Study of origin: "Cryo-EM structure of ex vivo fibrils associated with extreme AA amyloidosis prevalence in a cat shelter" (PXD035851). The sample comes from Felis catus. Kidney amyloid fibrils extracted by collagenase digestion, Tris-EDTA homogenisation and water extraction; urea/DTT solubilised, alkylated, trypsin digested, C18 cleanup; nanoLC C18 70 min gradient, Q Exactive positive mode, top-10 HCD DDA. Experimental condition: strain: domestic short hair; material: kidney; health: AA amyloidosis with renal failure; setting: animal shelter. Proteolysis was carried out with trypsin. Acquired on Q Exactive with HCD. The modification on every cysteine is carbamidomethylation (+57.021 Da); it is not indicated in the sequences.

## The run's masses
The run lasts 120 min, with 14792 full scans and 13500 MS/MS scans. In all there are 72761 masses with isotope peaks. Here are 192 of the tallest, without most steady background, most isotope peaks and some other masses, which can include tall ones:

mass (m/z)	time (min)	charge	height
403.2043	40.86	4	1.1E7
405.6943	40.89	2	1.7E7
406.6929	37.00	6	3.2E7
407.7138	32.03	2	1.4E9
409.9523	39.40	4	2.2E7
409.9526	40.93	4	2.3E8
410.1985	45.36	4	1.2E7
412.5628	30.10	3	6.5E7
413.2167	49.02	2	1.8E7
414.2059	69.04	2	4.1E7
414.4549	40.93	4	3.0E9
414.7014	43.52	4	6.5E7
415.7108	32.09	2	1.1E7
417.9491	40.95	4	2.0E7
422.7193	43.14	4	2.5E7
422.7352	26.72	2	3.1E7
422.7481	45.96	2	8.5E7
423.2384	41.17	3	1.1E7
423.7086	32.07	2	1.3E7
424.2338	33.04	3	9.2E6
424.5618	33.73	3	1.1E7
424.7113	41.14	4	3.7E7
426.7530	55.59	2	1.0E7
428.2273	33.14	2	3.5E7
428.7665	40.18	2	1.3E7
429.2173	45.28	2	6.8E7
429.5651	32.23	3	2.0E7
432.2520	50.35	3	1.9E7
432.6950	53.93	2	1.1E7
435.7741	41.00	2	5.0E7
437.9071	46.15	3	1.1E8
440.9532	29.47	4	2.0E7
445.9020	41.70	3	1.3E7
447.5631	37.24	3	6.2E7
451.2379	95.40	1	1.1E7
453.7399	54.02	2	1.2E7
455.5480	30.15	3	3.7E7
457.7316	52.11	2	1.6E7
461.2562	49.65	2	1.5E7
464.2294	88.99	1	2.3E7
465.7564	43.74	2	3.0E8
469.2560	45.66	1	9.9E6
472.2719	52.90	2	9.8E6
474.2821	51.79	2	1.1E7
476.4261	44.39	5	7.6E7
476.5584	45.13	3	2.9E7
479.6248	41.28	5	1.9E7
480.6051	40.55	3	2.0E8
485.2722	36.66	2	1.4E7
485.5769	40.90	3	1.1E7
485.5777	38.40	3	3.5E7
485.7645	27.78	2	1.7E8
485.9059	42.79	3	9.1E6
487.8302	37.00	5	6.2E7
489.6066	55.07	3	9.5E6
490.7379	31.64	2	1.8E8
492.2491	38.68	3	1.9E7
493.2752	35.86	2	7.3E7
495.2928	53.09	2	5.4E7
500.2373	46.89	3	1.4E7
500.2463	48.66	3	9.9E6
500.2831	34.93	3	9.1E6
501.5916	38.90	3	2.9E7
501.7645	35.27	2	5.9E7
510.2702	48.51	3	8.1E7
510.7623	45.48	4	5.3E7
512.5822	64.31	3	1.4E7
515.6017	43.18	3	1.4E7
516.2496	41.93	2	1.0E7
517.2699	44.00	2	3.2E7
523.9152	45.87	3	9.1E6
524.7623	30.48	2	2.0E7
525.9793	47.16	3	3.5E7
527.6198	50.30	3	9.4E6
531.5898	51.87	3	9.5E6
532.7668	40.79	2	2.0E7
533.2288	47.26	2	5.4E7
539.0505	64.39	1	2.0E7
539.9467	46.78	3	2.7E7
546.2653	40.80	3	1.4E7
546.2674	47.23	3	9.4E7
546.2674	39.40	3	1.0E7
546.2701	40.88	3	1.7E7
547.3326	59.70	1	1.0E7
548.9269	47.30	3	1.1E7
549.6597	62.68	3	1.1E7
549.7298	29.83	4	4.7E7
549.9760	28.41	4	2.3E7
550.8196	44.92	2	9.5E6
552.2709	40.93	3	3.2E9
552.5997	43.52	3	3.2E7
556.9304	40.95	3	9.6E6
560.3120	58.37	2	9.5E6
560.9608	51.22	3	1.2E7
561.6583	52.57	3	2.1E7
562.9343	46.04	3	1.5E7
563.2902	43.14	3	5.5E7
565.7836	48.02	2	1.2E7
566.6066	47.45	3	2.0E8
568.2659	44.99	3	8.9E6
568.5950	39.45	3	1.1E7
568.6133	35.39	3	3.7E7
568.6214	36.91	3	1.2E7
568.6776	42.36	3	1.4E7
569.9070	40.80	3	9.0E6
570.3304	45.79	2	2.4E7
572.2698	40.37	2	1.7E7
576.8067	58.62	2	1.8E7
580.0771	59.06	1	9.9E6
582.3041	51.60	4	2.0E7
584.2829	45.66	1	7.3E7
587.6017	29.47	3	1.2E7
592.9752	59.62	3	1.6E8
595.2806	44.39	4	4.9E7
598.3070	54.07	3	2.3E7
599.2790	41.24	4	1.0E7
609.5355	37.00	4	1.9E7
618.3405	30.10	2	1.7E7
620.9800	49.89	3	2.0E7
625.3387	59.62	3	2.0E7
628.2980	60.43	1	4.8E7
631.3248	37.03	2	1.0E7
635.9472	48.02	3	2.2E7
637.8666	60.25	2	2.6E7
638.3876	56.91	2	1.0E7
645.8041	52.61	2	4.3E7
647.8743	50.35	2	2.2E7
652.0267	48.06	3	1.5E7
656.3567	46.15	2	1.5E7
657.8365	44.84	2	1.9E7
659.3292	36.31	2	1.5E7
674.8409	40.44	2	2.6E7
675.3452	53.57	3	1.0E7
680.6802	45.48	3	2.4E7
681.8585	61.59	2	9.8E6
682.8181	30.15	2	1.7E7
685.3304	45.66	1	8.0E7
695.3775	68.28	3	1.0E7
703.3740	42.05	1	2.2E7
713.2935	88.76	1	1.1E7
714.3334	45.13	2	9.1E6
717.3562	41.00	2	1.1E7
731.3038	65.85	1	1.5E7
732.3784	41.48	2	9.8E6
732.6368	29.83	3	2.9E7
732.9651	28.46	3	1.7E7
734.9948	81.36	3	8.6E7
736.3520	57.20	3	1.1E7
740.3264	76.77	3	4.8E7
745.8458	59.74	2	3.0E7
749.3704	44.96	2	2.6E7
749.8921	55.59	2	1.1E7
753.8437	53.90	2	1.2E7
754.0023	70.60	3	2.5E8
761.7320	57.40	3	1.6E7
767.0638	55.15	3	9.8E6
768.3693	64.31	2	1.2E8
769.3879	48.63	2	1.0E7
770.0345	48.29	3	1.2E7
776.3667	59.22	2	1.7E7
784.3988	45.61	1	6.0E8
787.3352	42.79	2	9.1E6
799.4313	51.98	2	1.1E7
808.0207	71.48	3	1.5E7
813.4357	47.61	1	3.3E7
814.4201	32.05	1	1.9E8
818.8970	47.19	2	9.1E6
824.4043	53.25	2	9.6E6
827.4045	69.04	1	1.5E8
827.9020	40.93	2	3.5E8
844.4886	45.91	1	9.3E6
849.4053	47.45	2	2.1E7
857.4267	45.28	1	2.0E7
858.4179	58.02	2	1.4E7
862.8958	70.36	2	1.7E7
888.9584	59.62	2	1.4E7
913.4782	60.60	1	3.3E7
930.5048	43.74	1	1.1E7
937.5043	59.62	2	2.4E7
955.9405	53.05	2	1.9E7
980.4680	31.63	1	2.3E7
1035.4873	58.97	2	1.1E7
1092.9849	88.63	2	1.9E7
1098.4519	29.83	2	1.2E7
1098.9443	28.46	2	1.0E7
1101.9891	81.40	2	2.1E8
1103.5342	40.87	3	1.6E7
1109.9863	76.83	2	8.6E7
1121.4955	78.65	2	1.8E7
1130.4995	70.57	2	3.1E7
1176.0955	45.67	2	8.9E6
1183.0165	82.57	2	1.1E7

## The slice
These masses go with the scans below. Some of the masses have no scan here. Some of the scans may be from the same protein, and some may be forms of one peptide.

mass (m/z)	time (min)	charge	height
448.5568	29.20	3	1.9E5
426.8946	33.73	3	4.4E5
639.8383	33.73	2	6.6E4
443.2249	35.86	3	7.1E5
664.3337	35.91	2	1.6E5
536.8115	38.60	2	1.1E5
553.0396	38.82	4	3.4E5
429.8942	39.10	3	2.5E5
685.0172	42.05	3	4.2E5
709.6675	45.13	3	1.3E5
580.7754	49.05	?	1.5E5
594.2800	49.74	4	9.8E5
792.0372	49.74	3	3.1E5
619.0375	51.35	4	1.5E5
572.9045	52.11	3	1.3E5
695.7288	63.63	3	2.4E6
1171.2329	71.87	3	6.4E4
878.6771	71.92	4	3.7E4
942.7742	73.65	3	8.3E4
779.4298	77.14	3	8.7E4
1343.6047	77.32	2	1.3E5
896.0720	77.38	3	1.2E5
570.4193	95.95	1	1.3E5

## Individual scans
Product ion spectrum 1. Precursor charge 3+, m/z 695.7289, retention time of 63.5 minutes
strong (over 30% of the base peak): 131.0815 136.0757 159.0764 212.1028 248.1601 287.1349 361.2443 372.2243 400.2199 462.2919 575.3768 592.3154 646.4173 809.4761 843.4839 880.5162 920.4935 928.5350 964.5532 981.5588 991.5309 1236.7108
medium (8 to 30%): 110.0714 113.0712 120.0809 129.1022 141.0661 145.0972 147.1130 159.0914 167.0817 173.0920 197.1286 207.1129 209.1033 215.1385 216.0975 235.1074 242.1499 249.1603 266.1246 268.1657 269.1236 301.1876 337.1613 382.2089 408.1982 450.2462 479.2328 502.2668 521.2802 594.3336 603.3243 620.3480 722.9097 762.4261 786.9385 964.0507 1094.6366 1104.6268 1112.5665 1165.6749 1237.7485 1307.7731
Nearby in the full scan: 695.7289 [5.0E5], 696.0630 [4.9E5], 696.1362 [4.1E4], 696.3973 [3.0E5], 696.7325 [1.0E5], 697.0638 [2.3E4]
Candidates:
1. ASAGILGAHAAAITAYALTLTK (0.99)
Peaks accounted for:
m/z 110.0714: imm. H
m/z 129.1022: y1-H2O
m/z 131.0815: a2
m/z 136.0757: imm. Y
m/z 141.0661: b2-H2O
m/z 145.0972: int TA-CO
m/z 147.1130: y1
m/z 159.0764: b2
m/z 173.0920: int TA
m/z 197.1286: int IT-H2O
m/z 207.1129: int AY-CO
m/z 209.1033: int AH
m/z 212.1028: b3-H2O
m/z 215.1385: int IT
m/z 216.0975: int SAG
m/z 235.1074: int AY
m/z 242.1499: int AGI
m/z 248.1601: y2
m/z 266.1246: int GAH
m/z 269.1236: b4-H2O
m/z 287.1349: b4
m/z 337.1613: int GAHA
m/z 361.2443: y3
m/z 372.2243: a5
m/z 382.2089: b5-H2O
m/z 400.2199: b5
m/z 462.2919: y4
m/z 575.3768: y5
m/z 594.3336: b14-H2O++
m/z 646.4173: y6
m/z 722.9097: y14++
m/z 786.9385: y16++
m/z 809.4761: y7
m/z 843.4839: y17++
m/z 880.5162: y8
m/z 920.4935: b11
m/z 928.5350: y19++
m/z 964.0507: y20++
m/z 964.5532: y20++ isotope
m/z 981.5588: y9
m/z 991.5309: b12
m/z 1094.6366: y10
m/z 1104.6268: b13
m/z 1165.6749: y11
m/z 1236.7108: y12
m/z 1307.7731: y13

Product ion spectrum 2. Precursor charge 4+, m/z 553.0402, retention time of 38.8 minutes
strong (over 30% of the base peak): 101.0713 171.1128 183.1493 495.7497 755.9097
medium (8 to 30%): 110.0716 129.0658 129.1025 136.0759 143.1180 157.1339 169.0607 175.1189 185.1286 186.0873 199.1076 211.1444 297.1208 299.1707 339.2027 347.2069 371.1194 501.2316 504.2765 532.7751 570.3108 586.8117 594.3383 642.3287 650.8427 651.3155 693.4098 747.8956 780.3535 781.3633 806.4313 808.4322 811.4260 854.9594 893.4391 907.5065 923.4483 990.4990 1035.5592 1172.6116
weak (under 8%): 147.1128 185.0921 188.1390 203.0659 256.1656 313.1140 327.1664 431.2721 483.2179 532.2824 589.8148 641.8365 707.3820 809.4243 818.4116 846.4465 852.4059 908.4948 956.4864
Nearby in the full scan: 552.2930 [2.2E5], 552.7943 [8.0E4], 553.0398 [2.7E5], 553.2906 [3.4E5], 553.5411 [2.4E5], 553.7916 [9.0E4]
Candidates:
1. LGQSDPTPLQHQVDVYQKR (0.99)
Peaks accounted for:
m/z 101.0713: imm. Q
m/z 110.0716: imm. H
m/z 136.0759: imm. Y
m/z 143.1180: a2
m/z 171.1128: b2
m/z 175.1189: y1
m/z 183.1493: int PL-CO
m/z 186.0873: int GQ
m/z 199.1076: int PT
m/z 203.0659: int SD
m/z 211.1444: int PL
m/z 299.1707: b3
m/z 339.2027: int PLQ
m/z 347.2069: y5++
m/z 431.2721: y3
m/z 483.2179: b5-H2O
m/z 501.2316: b5
m/z 504.2765: y12+++
m/z 570.3108: y14+++
m/z 586.8117: y9++
m/z 594.3383: y4
m/z 641.8365: y10-H2O++
m/z 642.3287: y10-NH3++
m/z 650.8427: y10++
m/z 693.4098: y5
m/z 707.3820: y11++
m/z 755.9097: y12++
m/z 806.4313: y13++
m/z 808.4322: y6
m/z 846.4465: y14-NH3++
m/z 854.9594: y14++
m/z 907.5065: y7
m/z 1035.5592: y8
m/z 1172.6116: y9

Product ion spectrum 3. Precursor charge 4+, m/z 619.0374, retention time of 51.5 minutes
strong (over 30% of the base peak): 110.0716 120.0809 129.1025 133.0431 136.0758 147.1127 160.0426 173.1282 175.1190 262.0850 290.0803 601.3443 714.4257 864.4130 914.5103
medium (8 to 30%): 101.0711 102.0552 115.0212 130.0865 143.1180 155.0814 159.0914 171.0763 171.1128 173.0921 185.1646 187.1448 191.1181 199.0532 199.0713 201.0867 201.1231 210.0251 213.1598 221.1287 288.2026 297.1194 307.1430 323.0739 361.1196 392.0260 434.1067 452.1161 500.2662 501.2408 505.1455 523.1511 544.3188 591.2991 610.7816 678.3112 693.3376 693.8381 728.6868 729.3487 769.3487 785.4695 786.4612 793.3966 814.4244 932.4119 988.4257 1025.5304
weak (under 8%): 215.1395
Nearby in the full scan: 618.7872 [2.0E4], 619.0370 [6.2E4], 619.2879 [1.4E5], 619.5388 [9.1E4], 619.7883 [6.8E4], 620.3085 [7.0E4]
Candidates:
1. CEAFGWHTVIVDGHSVEELCK (0.90)
Peaks accounted for:
m/z 102.0552: imm. E
m/z 110.0716: imm. H
m/z 120.0809: imm. F
m/z 129.1025: y1-H2O
m/z 130.0865: y1-NH3
m/z 133.0431: a1
m/z 147.1127: y1
m/z 159.0914: imm. W
m/z 262.0850: a2
m/z 290.0803: b2
m/z 307.1430: y2
m/z 361.1196: b3
m/z 501.2408: y8++
m/z 678.3112: y5
m/z 693.3376: y12++
m/z 693.8381: y12++ isotope
m/z 728.6868: y19+++
m/z 793.3966: y14++
m/z 864.4130: y7

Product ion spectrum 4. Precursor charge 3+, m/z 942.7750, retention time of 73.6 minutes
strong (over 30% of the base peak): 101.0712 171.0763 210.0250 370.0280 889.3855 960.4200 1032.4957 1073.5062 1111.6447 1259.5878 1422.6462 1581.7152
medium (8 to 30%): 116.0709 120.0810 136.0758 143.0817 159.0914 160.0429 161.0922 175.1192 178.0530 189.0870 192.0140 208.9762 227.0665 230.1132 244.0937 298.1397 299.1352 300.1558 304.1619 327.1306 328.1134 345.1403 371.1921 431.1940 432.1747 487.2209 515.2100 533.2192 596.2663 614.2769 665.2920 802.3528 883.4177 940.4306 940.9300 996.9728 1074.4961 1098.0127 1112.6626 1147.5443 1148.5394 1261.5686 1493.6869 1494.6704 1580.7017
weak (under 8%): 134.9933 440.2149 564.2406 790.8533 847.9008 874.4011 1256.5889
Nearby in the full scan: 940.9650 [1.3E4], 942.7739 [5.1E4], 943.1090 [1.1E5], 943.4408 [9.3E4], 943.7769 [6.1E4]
Candidates:
1. STQDTVMALDALSAYWIASHTMEER (0.99)
Peaks accounted for:
m/z 101.0712: imm. Q
m/z 136.0758: imm. Y
m/z 159.0914: imm. W
m/z 161.0922: a2
m/z 171.0763: b2-H2O
m/z 175.1192: y1
m/z 189.0870: b2
m/z 230.1132: int TQ
m/z 244.0937: int QD
m/z 299.1352: b3-H2O
m/z 300.1558: int ALD
m/z 304.1619: y2
m/z 327.1306: int TQD-H2O
m/z 345.1403: int TQD
m/z 371.1921: int ALDA
m/z 431.1940: int MALD
m/z 432.1747: b4
m/z 515.2100: b5-H2O
m/z 533.2192: b5
m/z 564.2406: y4
m/z 614.2769: b6-H2O
m/z 665.2920: y5
m/z 790.8533: y13++
m/z 802.3528: y6
m/z 874.4011: y15-NH3++
m/z 889.3855: y7
m/z 940.4306: y16++
m/z 940.9300: y16++ isotope
m/z 960.4200: y8
m/z 996.9728: y17++
m/z 1032.4957: y18++
m/z 1073.5062: y9
m/z 1098.0127: y19++
m/z 1147.5443: y20++
m/z 1259.5878: y10
m/z 1422.6462: y11
m/z 1493.6869: y12
m/z 1580.7017: y13
m/z 1581.7152: y13 isotope

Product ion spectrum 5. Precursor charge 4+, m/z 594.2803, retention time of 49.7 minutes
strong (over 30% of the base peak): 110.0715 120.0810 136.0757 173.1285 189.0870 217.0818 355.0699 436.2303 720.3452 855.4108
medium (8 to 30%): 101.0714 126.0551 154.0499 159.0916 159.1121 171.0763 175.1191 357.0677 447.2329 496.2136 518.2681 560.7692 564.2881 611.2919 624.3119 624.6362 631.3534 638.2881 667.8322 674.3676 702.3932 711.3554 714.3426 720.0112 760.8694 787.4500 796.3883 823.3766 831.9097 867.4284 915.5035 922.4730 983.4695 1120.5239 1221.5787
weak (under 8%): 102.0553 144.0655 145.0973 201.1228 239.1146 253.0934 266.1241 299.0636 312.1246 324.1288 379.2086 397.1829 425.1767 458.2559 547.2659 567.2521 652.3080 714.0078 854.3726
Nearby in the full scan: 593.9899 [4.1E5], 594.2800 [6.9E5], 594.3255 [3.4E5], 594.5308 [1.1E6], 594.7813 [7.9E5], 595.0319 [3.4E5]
Candidates:
1. SETADHAAAWLTHQGSFQGGFR (0.99)
Peaks accounted for:
m/z 101.0714: imm. Q
m/z 102.0553: imm. E
m/z 110.0715: imm. H
m/z 120.0810: imm. F
m/z 159.0916: imm. W
m/z 175.1191: y1
m/z 189.0870: a2
m/z 217.0818: b2
m/z 239.1146: int TH
m/z 253.0934: int DH
m/z 266.1241: int HQ
m/z 312.1246: b6-H2O++
m/z 324.1288: int ADH
m/z 379.2086: y3
m/z 425.1767: int TADH
m/z 436.2303: y4
m/z 547.2659: y5-NH3
m/z 560.7692: y10++
m/z 564.2881: y5
m/z 611.2919: y11++
m/z 624.3119: y17+++
m/z 667.8322: y12++
m/z 711.3554: y6
m/z 720.0112: y20+++
m/z 720.3452: y20+++ isotope
m/z 760.8694: y13++
m/z 796.3883: y14++
m/z 823.3766: b16-H2O++
m/z 831.9097: y15++
m/z 855.4108: y8
m/z 867.4284: y16++
m/z 983.4695: y9
m/z 1120.5239: y10
m/z 1221.5787: y11

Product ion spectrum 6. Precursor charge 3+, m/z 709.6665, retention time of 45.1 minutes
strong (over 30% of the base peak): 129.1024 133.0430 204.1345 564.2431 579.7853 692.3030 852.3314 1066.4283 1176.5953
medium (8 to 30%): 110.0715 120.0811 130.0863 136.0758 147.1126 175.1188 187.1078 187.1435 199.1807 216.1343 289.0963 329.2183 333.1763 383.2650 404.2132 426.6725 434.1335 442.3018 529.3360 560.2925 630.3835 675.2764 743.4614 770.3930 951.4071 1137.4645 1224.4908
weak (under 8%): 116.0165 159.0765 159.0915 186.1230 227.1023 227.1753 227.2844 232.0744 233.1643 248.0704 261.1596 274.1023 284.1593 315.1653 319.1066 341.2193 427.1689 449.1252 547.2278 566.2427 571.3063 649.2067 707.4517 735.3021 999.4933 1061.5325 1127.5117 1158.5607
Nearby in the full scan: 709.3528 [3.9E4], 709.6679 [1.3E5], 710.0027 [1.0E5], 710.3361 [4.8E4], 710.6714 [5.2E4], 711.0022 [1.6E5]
Candidates:
1. SKLLSTLCSADVCQCAEGK (0.99)
Peaks accounted for:
m/z 129.1024: y1-H2O
m/z 130.0863: y1-NH3
m/z 133.0430: imm. C(cam)
m/z 147.1126: y1
m/z 159.0765: int SA
m/z 186.1230: y2-H2O
m/z 187.1078: y2-NH3
m/z 199.1807: int LL-CO
m/z 204.1345: y2
m/z 216.1343: b2
m/z 227.1753: int LL
m/z 232.0744: int CA
m/z 248.0704: int CS
m/z 274.1023: int SAD
m/z 289.0963: int CQ
m/z 315.1653: y3-H2O
m/z 319.1066: int CSA
m/z 329.2183: b3
m/z 333.1763: y3
m/z 404.2132: y4
m/z 426.6725: y7++
m/z 434.1335: int CSAD
m/z 442.3018: b4
m/z 449.1252: int CQC
m/z 529.3360: b5
m/z 564.2431: y5
m/z 630.3835: b6
m/z 675.2764: y6-NH3
m/z 692.3030: y6
m/z 743.4614: b7
m/z 852.3314: y7
m/z 951.4071: y8
m/z 1066.4283: y9
m/z 1137.4645: y10
m/z 1176.5953: b11
m/z 1224.4908: y11

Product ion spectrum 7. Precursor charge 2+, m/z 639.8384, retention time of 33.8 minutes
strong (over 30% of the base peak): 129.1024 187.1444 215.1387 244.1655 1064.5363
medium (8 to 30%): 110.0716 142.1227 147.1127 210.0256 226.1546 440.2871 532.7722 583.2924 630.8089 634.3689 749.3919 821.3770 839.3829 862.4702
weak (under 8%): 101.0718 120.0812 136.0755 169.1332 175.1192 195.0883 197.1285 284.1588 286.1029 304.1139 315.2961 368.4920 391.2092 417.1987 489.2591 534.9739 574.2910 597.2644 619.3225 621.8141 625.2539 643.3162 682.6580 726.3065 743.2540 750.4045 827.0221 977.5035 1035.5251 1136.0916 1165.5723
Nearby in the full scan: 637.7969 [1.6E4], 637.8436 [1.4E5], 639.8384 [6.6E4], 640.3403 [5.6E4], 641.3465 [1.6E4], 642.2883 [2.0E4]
Candidates:
1. ITSDLDGHPVPK (0.99)
Peaks accounted for:
m/z 110.0716: imm. H
m/z 129.1024: y1-H2O
m/z 147.1127: y1
m/z 187.1444: a2
m/z 195.0883: int GH
m/z 197.1285: b2-H2O
m/z 215.1387: b2
m/z 226.1546: y2-H2O
m/z 244.1655: y2
m/z 284.1588: b3-H2O
m/z 286.1029: int TSD-H2O
m/z 304.1139: int TSD
m/z 391.2092: int GHPV
m/z 417.1987: b4
m/z 440.2871: y4
m/z 489.2591: y9++
m/z 532.7722: y10++
m/z 574.2910: y11-H2O++
m/z 583.2924: y11++
m/z 634.3689: y6
m/z 749.3919: y7
m/z 821.3770: b8-H2O
m/z 839.3829: b8
m/z 862.4702: y8
m/z 977.5035: y9
m/z 1035.5251: b10
m/z 1064.5363: y10
m/z 1165.5723: y11

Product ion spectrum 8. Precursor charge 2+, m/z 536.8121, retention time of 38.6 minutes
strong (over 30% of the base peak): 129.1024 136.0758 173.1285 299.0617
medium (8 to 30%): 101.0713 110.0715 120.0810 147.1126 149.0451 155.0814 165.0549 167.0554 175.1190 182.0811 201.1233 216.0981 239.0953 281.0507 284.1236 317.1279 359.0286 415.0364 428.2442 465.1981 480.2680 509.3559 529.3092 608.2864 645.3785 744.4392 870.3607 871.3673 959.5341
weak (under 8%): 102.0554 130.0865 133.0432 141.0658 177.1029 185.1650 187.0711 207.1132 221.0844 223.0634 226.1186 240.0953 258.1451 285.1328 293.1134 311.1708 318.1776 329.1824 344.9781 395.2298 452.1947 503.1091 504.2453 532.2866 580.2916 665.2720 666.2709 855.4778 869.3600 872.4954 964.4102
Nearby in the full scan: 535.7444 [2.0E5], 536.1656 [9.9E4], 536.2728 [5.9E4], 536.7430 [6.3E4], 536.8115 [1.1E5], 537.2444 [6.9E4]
Candidates:
1. ISQVLHFTK (0.99)
Peaks accounted for:
m/z 101.0713: imm. Q
m/z 110.0715: imm. H
m/z 120.0810: imm. F
m/z 129.1024: y1-H2O
m/z 130.0865: y1-NH3
m/z 147.1126: y1
m/z 173.1285: a2
m/z 201.1233: b2
m/z 311.1708: b3-H2O
m/z 329.1824: b3
m/z 395.2298: y3
m/z 428.2442: b4
m/z 480.2680: y8++
m/z 532.2866: y4
m/z 645.3785: y5
m/z 744.4392: y6
m/z 855.4778: y7-NH3
m/z 872.4954: y7
m/z 959.5341: y8

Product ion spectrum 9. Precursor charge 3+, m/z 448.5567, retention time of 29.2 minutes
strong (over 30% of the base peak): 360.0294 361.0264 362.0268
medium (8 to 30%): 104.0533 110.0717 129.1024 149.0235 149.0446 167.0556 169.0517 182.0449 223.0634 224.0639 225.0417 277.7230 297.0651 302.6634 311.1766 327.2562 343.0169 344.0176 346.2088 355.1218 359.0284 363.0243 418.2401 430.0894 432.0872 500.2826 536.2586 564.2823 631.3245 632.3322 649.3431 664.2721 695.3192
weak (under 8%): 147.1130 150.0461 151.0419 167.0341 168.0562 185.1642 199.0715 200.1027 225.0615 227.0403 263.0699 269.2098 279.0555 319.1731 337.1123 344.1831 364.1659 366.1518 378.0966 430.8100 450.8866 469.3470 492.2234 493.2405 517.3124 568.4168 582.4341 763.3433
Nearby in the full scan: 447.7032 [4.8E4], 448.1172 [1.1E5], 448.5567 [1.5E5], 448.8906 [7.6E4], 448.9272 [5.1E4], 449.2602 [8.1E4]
Candidates:
1. VAHNNLMAM(ox)AQK (0.99)
Peaks accounted for:
m/z 104.0533: imm. M
m/z 110.0717: imm. H
m/z 129.1024: y1-H2O
m/z 147.1130: y1
m/z 346.2088: y3
m/z 493.2405: y4
m/z 500.2826: y5-CH4SO
m/z 536.2586: b5
m/z 564.2823: y5
m/z 631.3245: y6-CH4SO
m/z 649.3431: b6
m/z 695.3192: y6

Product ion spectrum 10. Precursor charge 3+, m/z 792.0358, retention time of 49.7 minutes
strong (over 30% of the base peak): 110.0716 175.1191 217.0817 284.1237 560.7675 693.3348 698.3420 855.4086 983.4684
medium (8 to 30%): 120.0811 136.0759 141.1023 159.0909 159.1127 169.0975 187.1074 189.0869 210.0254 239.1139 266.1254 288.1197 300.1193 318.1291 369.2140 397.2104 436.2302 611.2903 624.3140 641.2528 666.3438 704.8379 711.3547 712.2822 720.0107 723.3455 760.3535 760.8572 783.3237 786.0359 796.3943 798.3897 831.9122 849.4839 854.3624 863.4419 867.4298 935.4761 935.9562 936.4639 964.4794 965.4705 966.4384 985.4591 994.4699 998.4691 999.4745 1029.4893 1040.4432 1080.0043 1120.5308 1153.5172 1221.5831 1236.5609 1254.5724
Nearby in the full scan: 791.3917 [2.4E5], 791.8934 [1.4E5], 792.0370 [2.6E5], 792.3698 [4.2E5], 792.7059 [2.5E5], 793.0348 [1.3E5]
Same neutral mass as scan 5, at another charge and at about the same time. Recurring here: that scan's y10, y10++, y11, y11++, y14++, y15++, y16++ and y20+++.
Candidates:
1. SETADHAAAWLTHQGSFQGGFR (0.99)
Peaks accounted for:
m/z 110.0716: imm. H
m/z 120.0811: imm. F
m/z 159.0909: imm. W
m/z 175.1191: y1
m/z 189.0869: a2
m/z 217.0817: b2
m/z 239.1139: int TH
m/z 266.1254: int HQ
m/z 288.1197: int TAD
m/z 300.1193: b3-H2O
m/z 318.1291: b3
m/z 436.2302: y4
m/z 560.7675: y10++
m/z 611.2903: y11++
m/z 641.2528: b6
m/z 711.3547: y6
m/z 712.2822: b7
m/z 720.0107: y20+++
m/z 760.3535: b14++
m/z 760.8572: b14++ isotope
m/z 783.3237: b8
m/z 786.0359: precursor-H2O+++
m/z 796.3943: y14++
m/z 798.3897: y7
m/z 831.9122: y15++
m/z 854.3624: b9
m/z 855.4086: y8
m/z 867.4298: y16++
m/z 935.9562: y17++
m/z 936.4639: y17++ isotope
m/z 966.4384: y9-NH3
m/z 983.4684: y9
m/z 1040.4432: b10
m/z 1120.5308: y10
m/z 1153.5172: b11
m/z 1221.5831: y11
m/z 1236.5609: b12-H2O
m/z 1254.5724: b12

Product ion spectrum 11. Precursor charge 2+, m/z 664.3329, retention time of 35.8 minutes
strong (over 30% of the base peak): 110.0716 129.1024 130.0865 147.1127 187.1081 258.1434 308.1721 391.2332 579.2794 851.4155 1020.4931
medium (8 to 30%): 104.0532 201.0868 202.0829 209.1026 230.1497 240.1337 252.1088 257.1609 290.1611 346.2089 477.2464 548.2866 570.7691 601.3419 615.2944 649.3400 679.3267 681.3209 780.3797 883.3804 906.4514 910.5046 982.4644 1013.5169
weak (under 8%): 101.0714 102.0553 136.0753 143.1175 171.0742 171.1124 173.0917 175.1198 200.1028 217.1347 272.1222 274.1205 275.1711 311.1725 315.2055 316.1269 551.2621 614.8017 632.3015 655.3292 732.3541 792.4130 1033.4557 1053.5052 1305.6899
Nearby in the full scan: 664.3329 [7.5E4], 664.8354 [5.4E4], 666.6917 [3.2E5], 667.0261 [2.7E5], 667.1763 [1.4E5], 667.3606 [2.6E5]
Relative to scan 9, this peptide measures about 16.00 Da lighter. Recurring here: that scan's b6, y1 and y3. Shifted by that mass: scan 9's y4 to 477.2464, y5 to 548.2866, y6 to 679.3267.
Candidates:
1. VAHNNLMAMAQK (0.99)
Peaks accounted for:
m/z 101.0714: imm. Q
m/z 104.0532: imm. M
m/z 110.0716: imm. H
m/z 129.1024: y1-H2O
m/z 130.0865: y1-NH3
m/z 143.1175: a2
m/z 147.1127: y1
m/z 171.1124: b2
m/z 200.1028: int AQ
m/z 209.1026: int AH
m/z 252.1088: int HN
m/z 257.1609: y2-H2O
m/z 258.1434: y2-NH3
m/z 274.1205: int AMA
m/z 275.1711: y2
m/z 290.1611: b3-H2O
m/z 308.1721: b3
m/z 346.2089: y3
m/z 477.2464: y4
m/z 548.2866: y5
m/z 570.7691: y10-NH3++
m/z 579.2794: y10++
m/z 614.8017: y11++
m/z 649.3400: b6
m/z 655.3292: precursor-H2O++
m/z 679.3267: y6
m/z 780.3797: b7
m/z 792.4130: y7
m/z 851.4155: b8
m/z 906.4514: y8
m/z 982.4644: b9
m/z 1020.4931: y9
m/z 1053.5052: b10

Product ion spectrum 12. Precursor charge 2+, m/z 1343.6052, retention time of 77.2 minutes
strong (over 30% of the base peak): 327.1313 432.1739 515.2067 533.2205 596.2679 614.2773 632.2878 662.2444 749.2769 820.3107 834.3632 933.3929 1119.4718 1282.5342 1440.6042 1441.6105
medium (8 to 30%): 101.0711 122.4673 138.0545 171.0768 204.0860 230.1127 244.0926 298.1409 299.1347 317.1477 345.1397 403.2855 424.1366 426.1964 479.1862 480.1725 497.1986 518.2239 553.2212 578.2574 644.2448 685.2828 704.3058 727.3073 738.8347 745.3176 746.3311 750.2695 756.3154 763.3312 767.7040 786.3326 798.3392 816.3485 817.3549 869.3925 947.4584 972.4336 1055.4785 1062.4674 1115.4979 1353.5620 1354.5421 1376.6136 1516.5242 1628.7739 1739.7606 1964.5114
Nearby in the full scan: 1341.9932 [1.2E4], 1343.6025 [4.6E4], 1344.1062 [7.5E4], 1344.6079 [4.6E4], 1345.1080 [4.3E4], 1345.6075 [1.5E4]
Relative to scan 4, the neutral mass is about 140.11 Da lighter. Shared peaks include that scan's b4 and b5. Shifted by that mass: that scan's y4 to 424.1366 (y3 here), y6 to 662.2444 (y5 here), y7 to 749.2769 (y6 here), y8 to 820.3107 (y7 here), y9 to 933.3929 (y8 here).
Candidates:
1. STQDTVMALDALSAYWIASHTM(ox)EE (0.99)
Peaks accounted for:
m/z 101.0711: imm. Q
m/z 171.0768: b2-H2O
m/z 230.1127: int TQ
m/z 244.0926: int QD
m/z 299.1347: b3-H2O
m/z 317.1477: b3
m/z 327.1313: int TQD-H2O
m/z 345.1397: int TQD
m/z 424.1366: y3
m/z 432.1739: b4
m/z 515.2067: b5-H2O
m/z 533.2205: b5
m/z 614.2773: b6-H2O
m/z 632.2878: b6
m/z 644.2448: y5-H2O
m/z 662.2444: y5
m/z 745.3176: b7-H2O
m/z 749.2769: y6
m/z 756.3154: y7-CH4SO
m/z 763.3312: b7
m/z 816.3485: b8-H2O
m/z 817.3549: b8-H2O isotope
m/z 820.3107: y7
m/z 834.3632: b8
m/z 869.3925: y8-CH4SO
m/z 933.3929: y8
m/z 947.4584: b9
m/z 1055.4785: y9-CH4SO
m/z 1062.4674: b10
m/z 1115.4979: b11-H2O
m/z 1119.4718: y9
m/z 1282.5342: y10
m/z 1353.5620: y11
m/z 1376.6136: y12-CH4SO
m/z 1440.6042: y12
m/z 1441.6105: y12 isotope
m/z 1739.7606: y15

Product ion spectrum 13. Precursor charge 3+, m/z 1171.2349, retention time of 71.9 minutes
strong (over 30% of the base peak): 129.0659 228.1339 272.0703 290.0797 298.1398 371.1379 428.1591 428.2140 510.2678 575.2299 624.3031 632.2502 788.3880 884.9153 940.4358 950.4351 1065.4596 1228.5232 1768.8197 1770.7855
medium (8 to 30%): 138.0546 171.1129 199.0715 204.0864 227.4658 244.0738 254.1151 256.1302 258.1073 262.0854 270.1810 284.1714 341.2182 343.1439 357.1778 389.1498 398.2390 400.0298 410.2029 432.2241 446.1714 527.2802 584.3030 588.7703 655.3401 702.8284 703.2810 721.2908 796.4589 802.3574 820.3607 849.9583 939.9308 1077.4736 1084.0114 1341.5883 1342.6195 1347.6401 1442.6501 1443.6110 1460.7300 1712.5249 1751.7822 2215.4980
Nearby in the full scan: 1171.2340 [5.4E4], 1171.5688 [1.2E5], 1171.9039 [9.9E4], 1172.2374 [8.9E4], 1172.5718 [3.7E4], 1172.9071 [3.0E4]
Candidates:
1. ECVGFGAVQEVAVGLVQPASATLYDYYNPEHK (0.90)
Peaks accounted for:
m/z 129.0659: int GA
m/z 171.1129: int AV
m/z 228.1339: int VQ
m/z 256.1302: int PAS
m/z 258.1073: int QE
m/z 262.0854: a2
m/z 270.1810: int VAV
m/z 272.0703: b2-H2O
m/z 284.1714: y2
m/z 290.0797: b2
m/z 341.2182: int LVQ
m/z 357.1778: int VQE
m/z 371.1379: b3-H2O
m/z 389.1498: b3
m/z 398.2390: int GLVQ
m/z 428.1591: b4-H2O
m/z 428.2140: int AVQE
m/z 446.1714: b4
m/z 510.2678: y4
m/z 575.2299: b5-H2O
m/z 624.3031: y5
m/z 632.2502: b6-H2O
m/z 703.2810: b7-H2O
m/z 721.2908: b7
m/z 802.3574: b8-H2O
m/z 820.3607: b8
m/z 884.9153: y15++
m/z 939.9308: y16-H2O++
m/z 940.4358: y16-NH3++
m/z 950.4351: y7
m/z 1065.4596: y8
m/z 1077.4736: b10
m/z 1228.5232: y9
m/z 1341.5883: y10
m/z 1442.6501: y11
m/z 1751.7822: y15-NH3
m/z 1768.8197: y15

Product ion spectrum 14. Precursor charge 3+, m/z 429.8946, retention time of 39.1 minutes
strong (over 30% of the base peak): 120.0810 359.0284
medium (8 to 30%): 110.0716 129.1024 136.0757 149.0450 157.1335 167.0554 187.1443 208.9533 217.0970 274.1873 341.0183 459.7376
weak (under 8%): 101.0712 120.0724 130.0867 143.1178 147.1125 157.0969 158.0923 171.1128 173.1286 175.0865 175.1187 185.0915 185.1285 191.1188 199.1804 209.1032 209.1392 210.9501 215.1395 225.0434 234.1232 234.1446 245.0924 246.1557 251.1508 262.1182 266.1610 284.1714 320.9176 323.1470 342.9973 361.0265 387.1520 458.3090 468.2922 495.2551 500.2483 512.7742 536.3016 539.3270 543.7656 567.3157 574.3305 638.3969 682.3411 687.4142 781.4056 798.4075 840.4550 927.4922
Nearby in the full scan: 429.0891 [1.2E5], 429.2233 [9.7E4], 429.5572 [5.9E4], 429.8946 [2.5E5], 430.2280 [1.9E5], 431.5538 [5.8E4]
Candidates:
1. ALNAHVDLGYSK (0.99)
Peaks accounted for:
m/z 110.0716: imm. H
m/z 129.1024: y1-H2O
m/z 130.0867: y1-NH3
m/z 136.0757: imm. Y
m/z 147.1125: y1
m/z 157.1335: a2
m/z 185.1285: b2
m/z 234.1446: y2
m/z 459.7376: y8++
m/z 495.2551: y9++
m/z 543.7656: y10-NH3++
m/z 567.3157: y5
m/z 682.3411: y6
m/z 781.4056: y7

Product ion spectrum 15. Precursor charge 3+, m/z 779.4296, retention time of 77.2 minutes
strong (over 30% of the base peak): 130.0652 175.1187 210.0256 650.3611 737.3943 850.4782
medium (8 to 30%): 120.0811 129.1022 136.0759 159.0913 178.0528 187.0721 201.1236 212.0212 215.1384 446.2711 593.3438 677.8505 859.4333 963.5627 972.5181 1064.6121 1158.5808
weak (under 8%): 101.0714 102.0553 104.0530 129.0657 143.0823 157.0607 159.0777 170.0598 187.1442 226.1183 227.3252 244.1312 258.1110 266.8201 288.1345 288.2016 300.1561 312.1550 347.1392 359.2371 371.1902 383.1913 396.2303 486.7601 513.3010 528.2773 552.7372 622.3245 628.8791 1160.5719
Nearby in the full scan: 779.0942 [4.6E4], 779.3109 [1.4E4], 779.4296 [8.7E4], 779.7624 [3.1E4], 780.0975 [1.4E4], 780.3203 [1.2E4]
Candidates:
1. DKVGLSGMAIADITLLSGFSALR with an M+1 precursor (0.99)
Peaks accounted for:
m/z 104.0530: imm. M
m/z 120.0811: imm. F
m/z 159.0777: int SA
m/z 175.1187: y1
m/z 187.0721: int AD
m/z 187.1442: int IT-CO
m/z 201.1236: int LS
m/z 215.1384: int IT
m/z 226.1183: b2-H2O
m/z 244.1312: b2
m/z 288.2016: y2
m/z 300.1561: int IAD
m/z 347.1392: int SGMA
m/z 359.2371: y3
m/z 371.1902: int AIAD
m/z 383.1913: b4-NH3
m/z 446.2711: y4
m/z 486.7601: b10++
m/z 513.3010: b5
m/z 593.3438: y5
m/z 650.3611: y6
m/z 677.8505: b14-H2O++
m/z 737.3943: y7
m/z 850.4782: y8
m/z 859.4333: b9
m/z 963.5627: y9
m/z 972.5181: b10
m/z 1064.6121: y10
m/z 1158.5808: b12

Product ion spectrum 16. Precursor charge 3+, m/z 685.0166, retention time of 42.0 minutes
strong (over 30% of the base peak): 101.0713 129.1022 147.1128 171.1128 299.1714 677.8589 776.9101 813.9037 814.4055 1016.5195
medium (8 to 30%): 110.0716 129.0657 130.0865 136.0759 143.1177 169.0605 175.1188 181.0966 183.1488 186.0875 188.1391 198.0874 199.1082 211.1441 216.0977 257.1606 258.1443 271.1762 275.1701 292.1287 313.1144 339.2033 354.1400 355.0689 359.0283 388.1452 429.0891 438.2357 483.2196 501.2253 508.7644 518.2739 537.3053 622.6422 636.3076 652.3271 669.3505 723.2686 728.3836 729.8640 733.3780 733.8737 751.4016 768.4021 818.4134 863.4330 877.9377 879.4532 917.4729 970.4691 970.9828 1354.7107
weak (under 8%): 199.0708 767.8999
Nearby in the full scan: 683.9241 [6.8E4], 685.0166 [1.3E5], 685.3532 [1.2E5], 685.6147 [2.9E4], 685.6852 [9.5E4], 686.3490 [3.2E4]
Against scan 2, the neutral mass is about 156.10 Da lighter. Recurring here: that scan's b2, b3 and b5. Shifted by that mass: scan 2's y3 to 275.1701 (y2 here), y4 to 438.2357 (y3 here), y5 to 537.3053 (y4 here), y6 to 652.3271 (y5 here), y7 to 751.4016 (y6 here).
Candidates:
1. LGQSDPTPLQHQVDVYQK (0.99)
Peaks accounted for:
m/z 101.0713: imm. Q
m/z 110.0716: imm. H
m/z 129.1022: y1-H2O
m/z 130.0865: y1-NH3
m/z 136.0759: imm. Y
m/z 143.1177: a2
m/z 147.1128: y1
m/z 171.1128: b2
m/z 181.0966: int PT-H2O
m/z 183.1488: int PL-CO
m/z 186.0875: int GQ
m/z 198.0874: int QS-H2O
m/z 199.1082: int PT
m/z 211.1441: int PL
m/z 216.0977: int QS
m/z 257.1606: y2-H2O
m/z 258.1443: y2-NH3
m/z 271.1762: a3
m/z 275.1701: y2
m/z 292.1287: int YQ
m/z 299.1714: b3
m/z 339.2033: int PLQ
m/z 388.1452: int GQSD
m/z 438.2357: y3
m/z 483.2196: b5-H2O
m/z 501.2253: b5
m/z 508.7644: y8++
m/z 537.3053: y4
m/z 652.3271: y5
m/z 669.3505: y11-NH3++
m/z 677.8589: y11++
m/z 728.3836: y12++
m/z 733.3780: y6-H2O
m/z 751.4016: y6
m/z 767.8999: y13-H2O++
m/z 768.4021: y13-NH3++
m/z 776.9101: y13++
m/z 877.9377: y15++
m/z 879.4532: y7
m/z 970.4691: y17++
m/z 1016.5195: y8
m/z 1354.7107: y11

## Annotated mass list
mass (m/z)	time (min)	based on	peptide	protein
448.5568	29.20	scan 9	VAHNNLMAM(ox)AQK	C4a anaphylatoxin (A0ABI7YU38)
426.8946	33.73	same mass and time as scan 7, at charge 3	ITSDLDGHPVPK	TKT
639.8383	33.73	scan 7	ITSDLDGHPVPK	TKT
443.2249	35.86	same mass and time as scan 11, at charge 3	VAHNNLMAMAQK	C4a anaphylatoxin (A0ABI7YU38)
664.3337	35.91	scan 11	VAHNNLMAMAQK	C4a anaphylatoxin (A0ABI7YU38)
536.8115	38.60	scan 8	ISQVLHFTK	C4a anaphylatoxin (A0ABI7YU38)
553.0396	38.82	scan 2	LGQSDPTPLQHQVDVYQKR	TKT
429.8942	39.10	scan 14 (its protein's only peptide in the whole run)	ALNAHVDLGYSK	NIPSNAP3B (rests on one peptide)
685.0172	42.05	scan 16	LGQSDPTPLQHQVDVYQK	TKT
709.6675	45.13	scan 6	SKLLSTLCSADVCQCAEGK	C4a anaphylatoxin (A0ABI7YU38)
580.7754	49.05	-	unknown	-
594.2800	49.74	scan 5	SETADHAAAWLTHQGSFQGGFR	C4a anaphylatoxin (A0ABI7YU38)
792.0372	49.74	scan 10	SETADHAAAWLTHQGSFQGGFR	C4a anaphylatoxin (A0ABI7YU38)
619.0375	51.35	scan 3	CEAFGWHTVIVDGHSVEELCK	TKT
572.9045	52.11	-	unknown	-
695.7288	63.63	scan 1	ASAGILGAHAAAITAYALTLTK	C4a anaphylatoxin (A0ABI7YU38)
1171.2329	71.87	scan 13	ECVGFGAVQEVAVGLVQPASATLYDYYNPEHK	C4a anaphylatoxin (A0ABI7YU38)
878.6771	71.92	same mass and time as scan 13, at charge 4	ECVGFGAVQEVAVGLVQPASATLYDYYNPEHK	C4a anaphylatoxin (A0ABI7YU38)
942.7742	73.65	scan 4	STQDTVMALDALSAYWIASHTMEER	C4a anaphylatoxin (A0ABI7YU38)
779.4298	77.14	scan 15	DKVGLSGMAIADITLLSGFSALR with an M+1 precursor	C4a anaphylatoxin (A0ABI7YU38)
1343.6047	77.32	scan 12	STQDTVMALDALSAYWIASHTM(ox)EE	C4a anaphylatoxin (A0ABI7YU38)
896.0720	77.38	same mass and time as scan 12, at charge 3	STQDTVMALDALSAYWIASHTM(ox)EE	C4a anaphylatoxin (A0ABI7YU38)
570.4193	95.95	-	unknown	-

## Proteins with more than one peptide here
- Scans 1, 4, 5, 6, 8, 9, 10, 11, 12, 13 and 15: 9 peptides of C4a anaphylatoxin (A0ABI7YU38). These scans cover residues 1287-1308, 1316-1327, 1383-1429, 1580-1602, 1638-1669, 1680-1698 and 1751-1759 of its 1848 residues.
- Scans 2, 3, 7 and 16: 4 peptides of Transketolase (TKT, A0ABI7YVR3). These scans cover residues 103-114 and 250-289 of its 686 residues.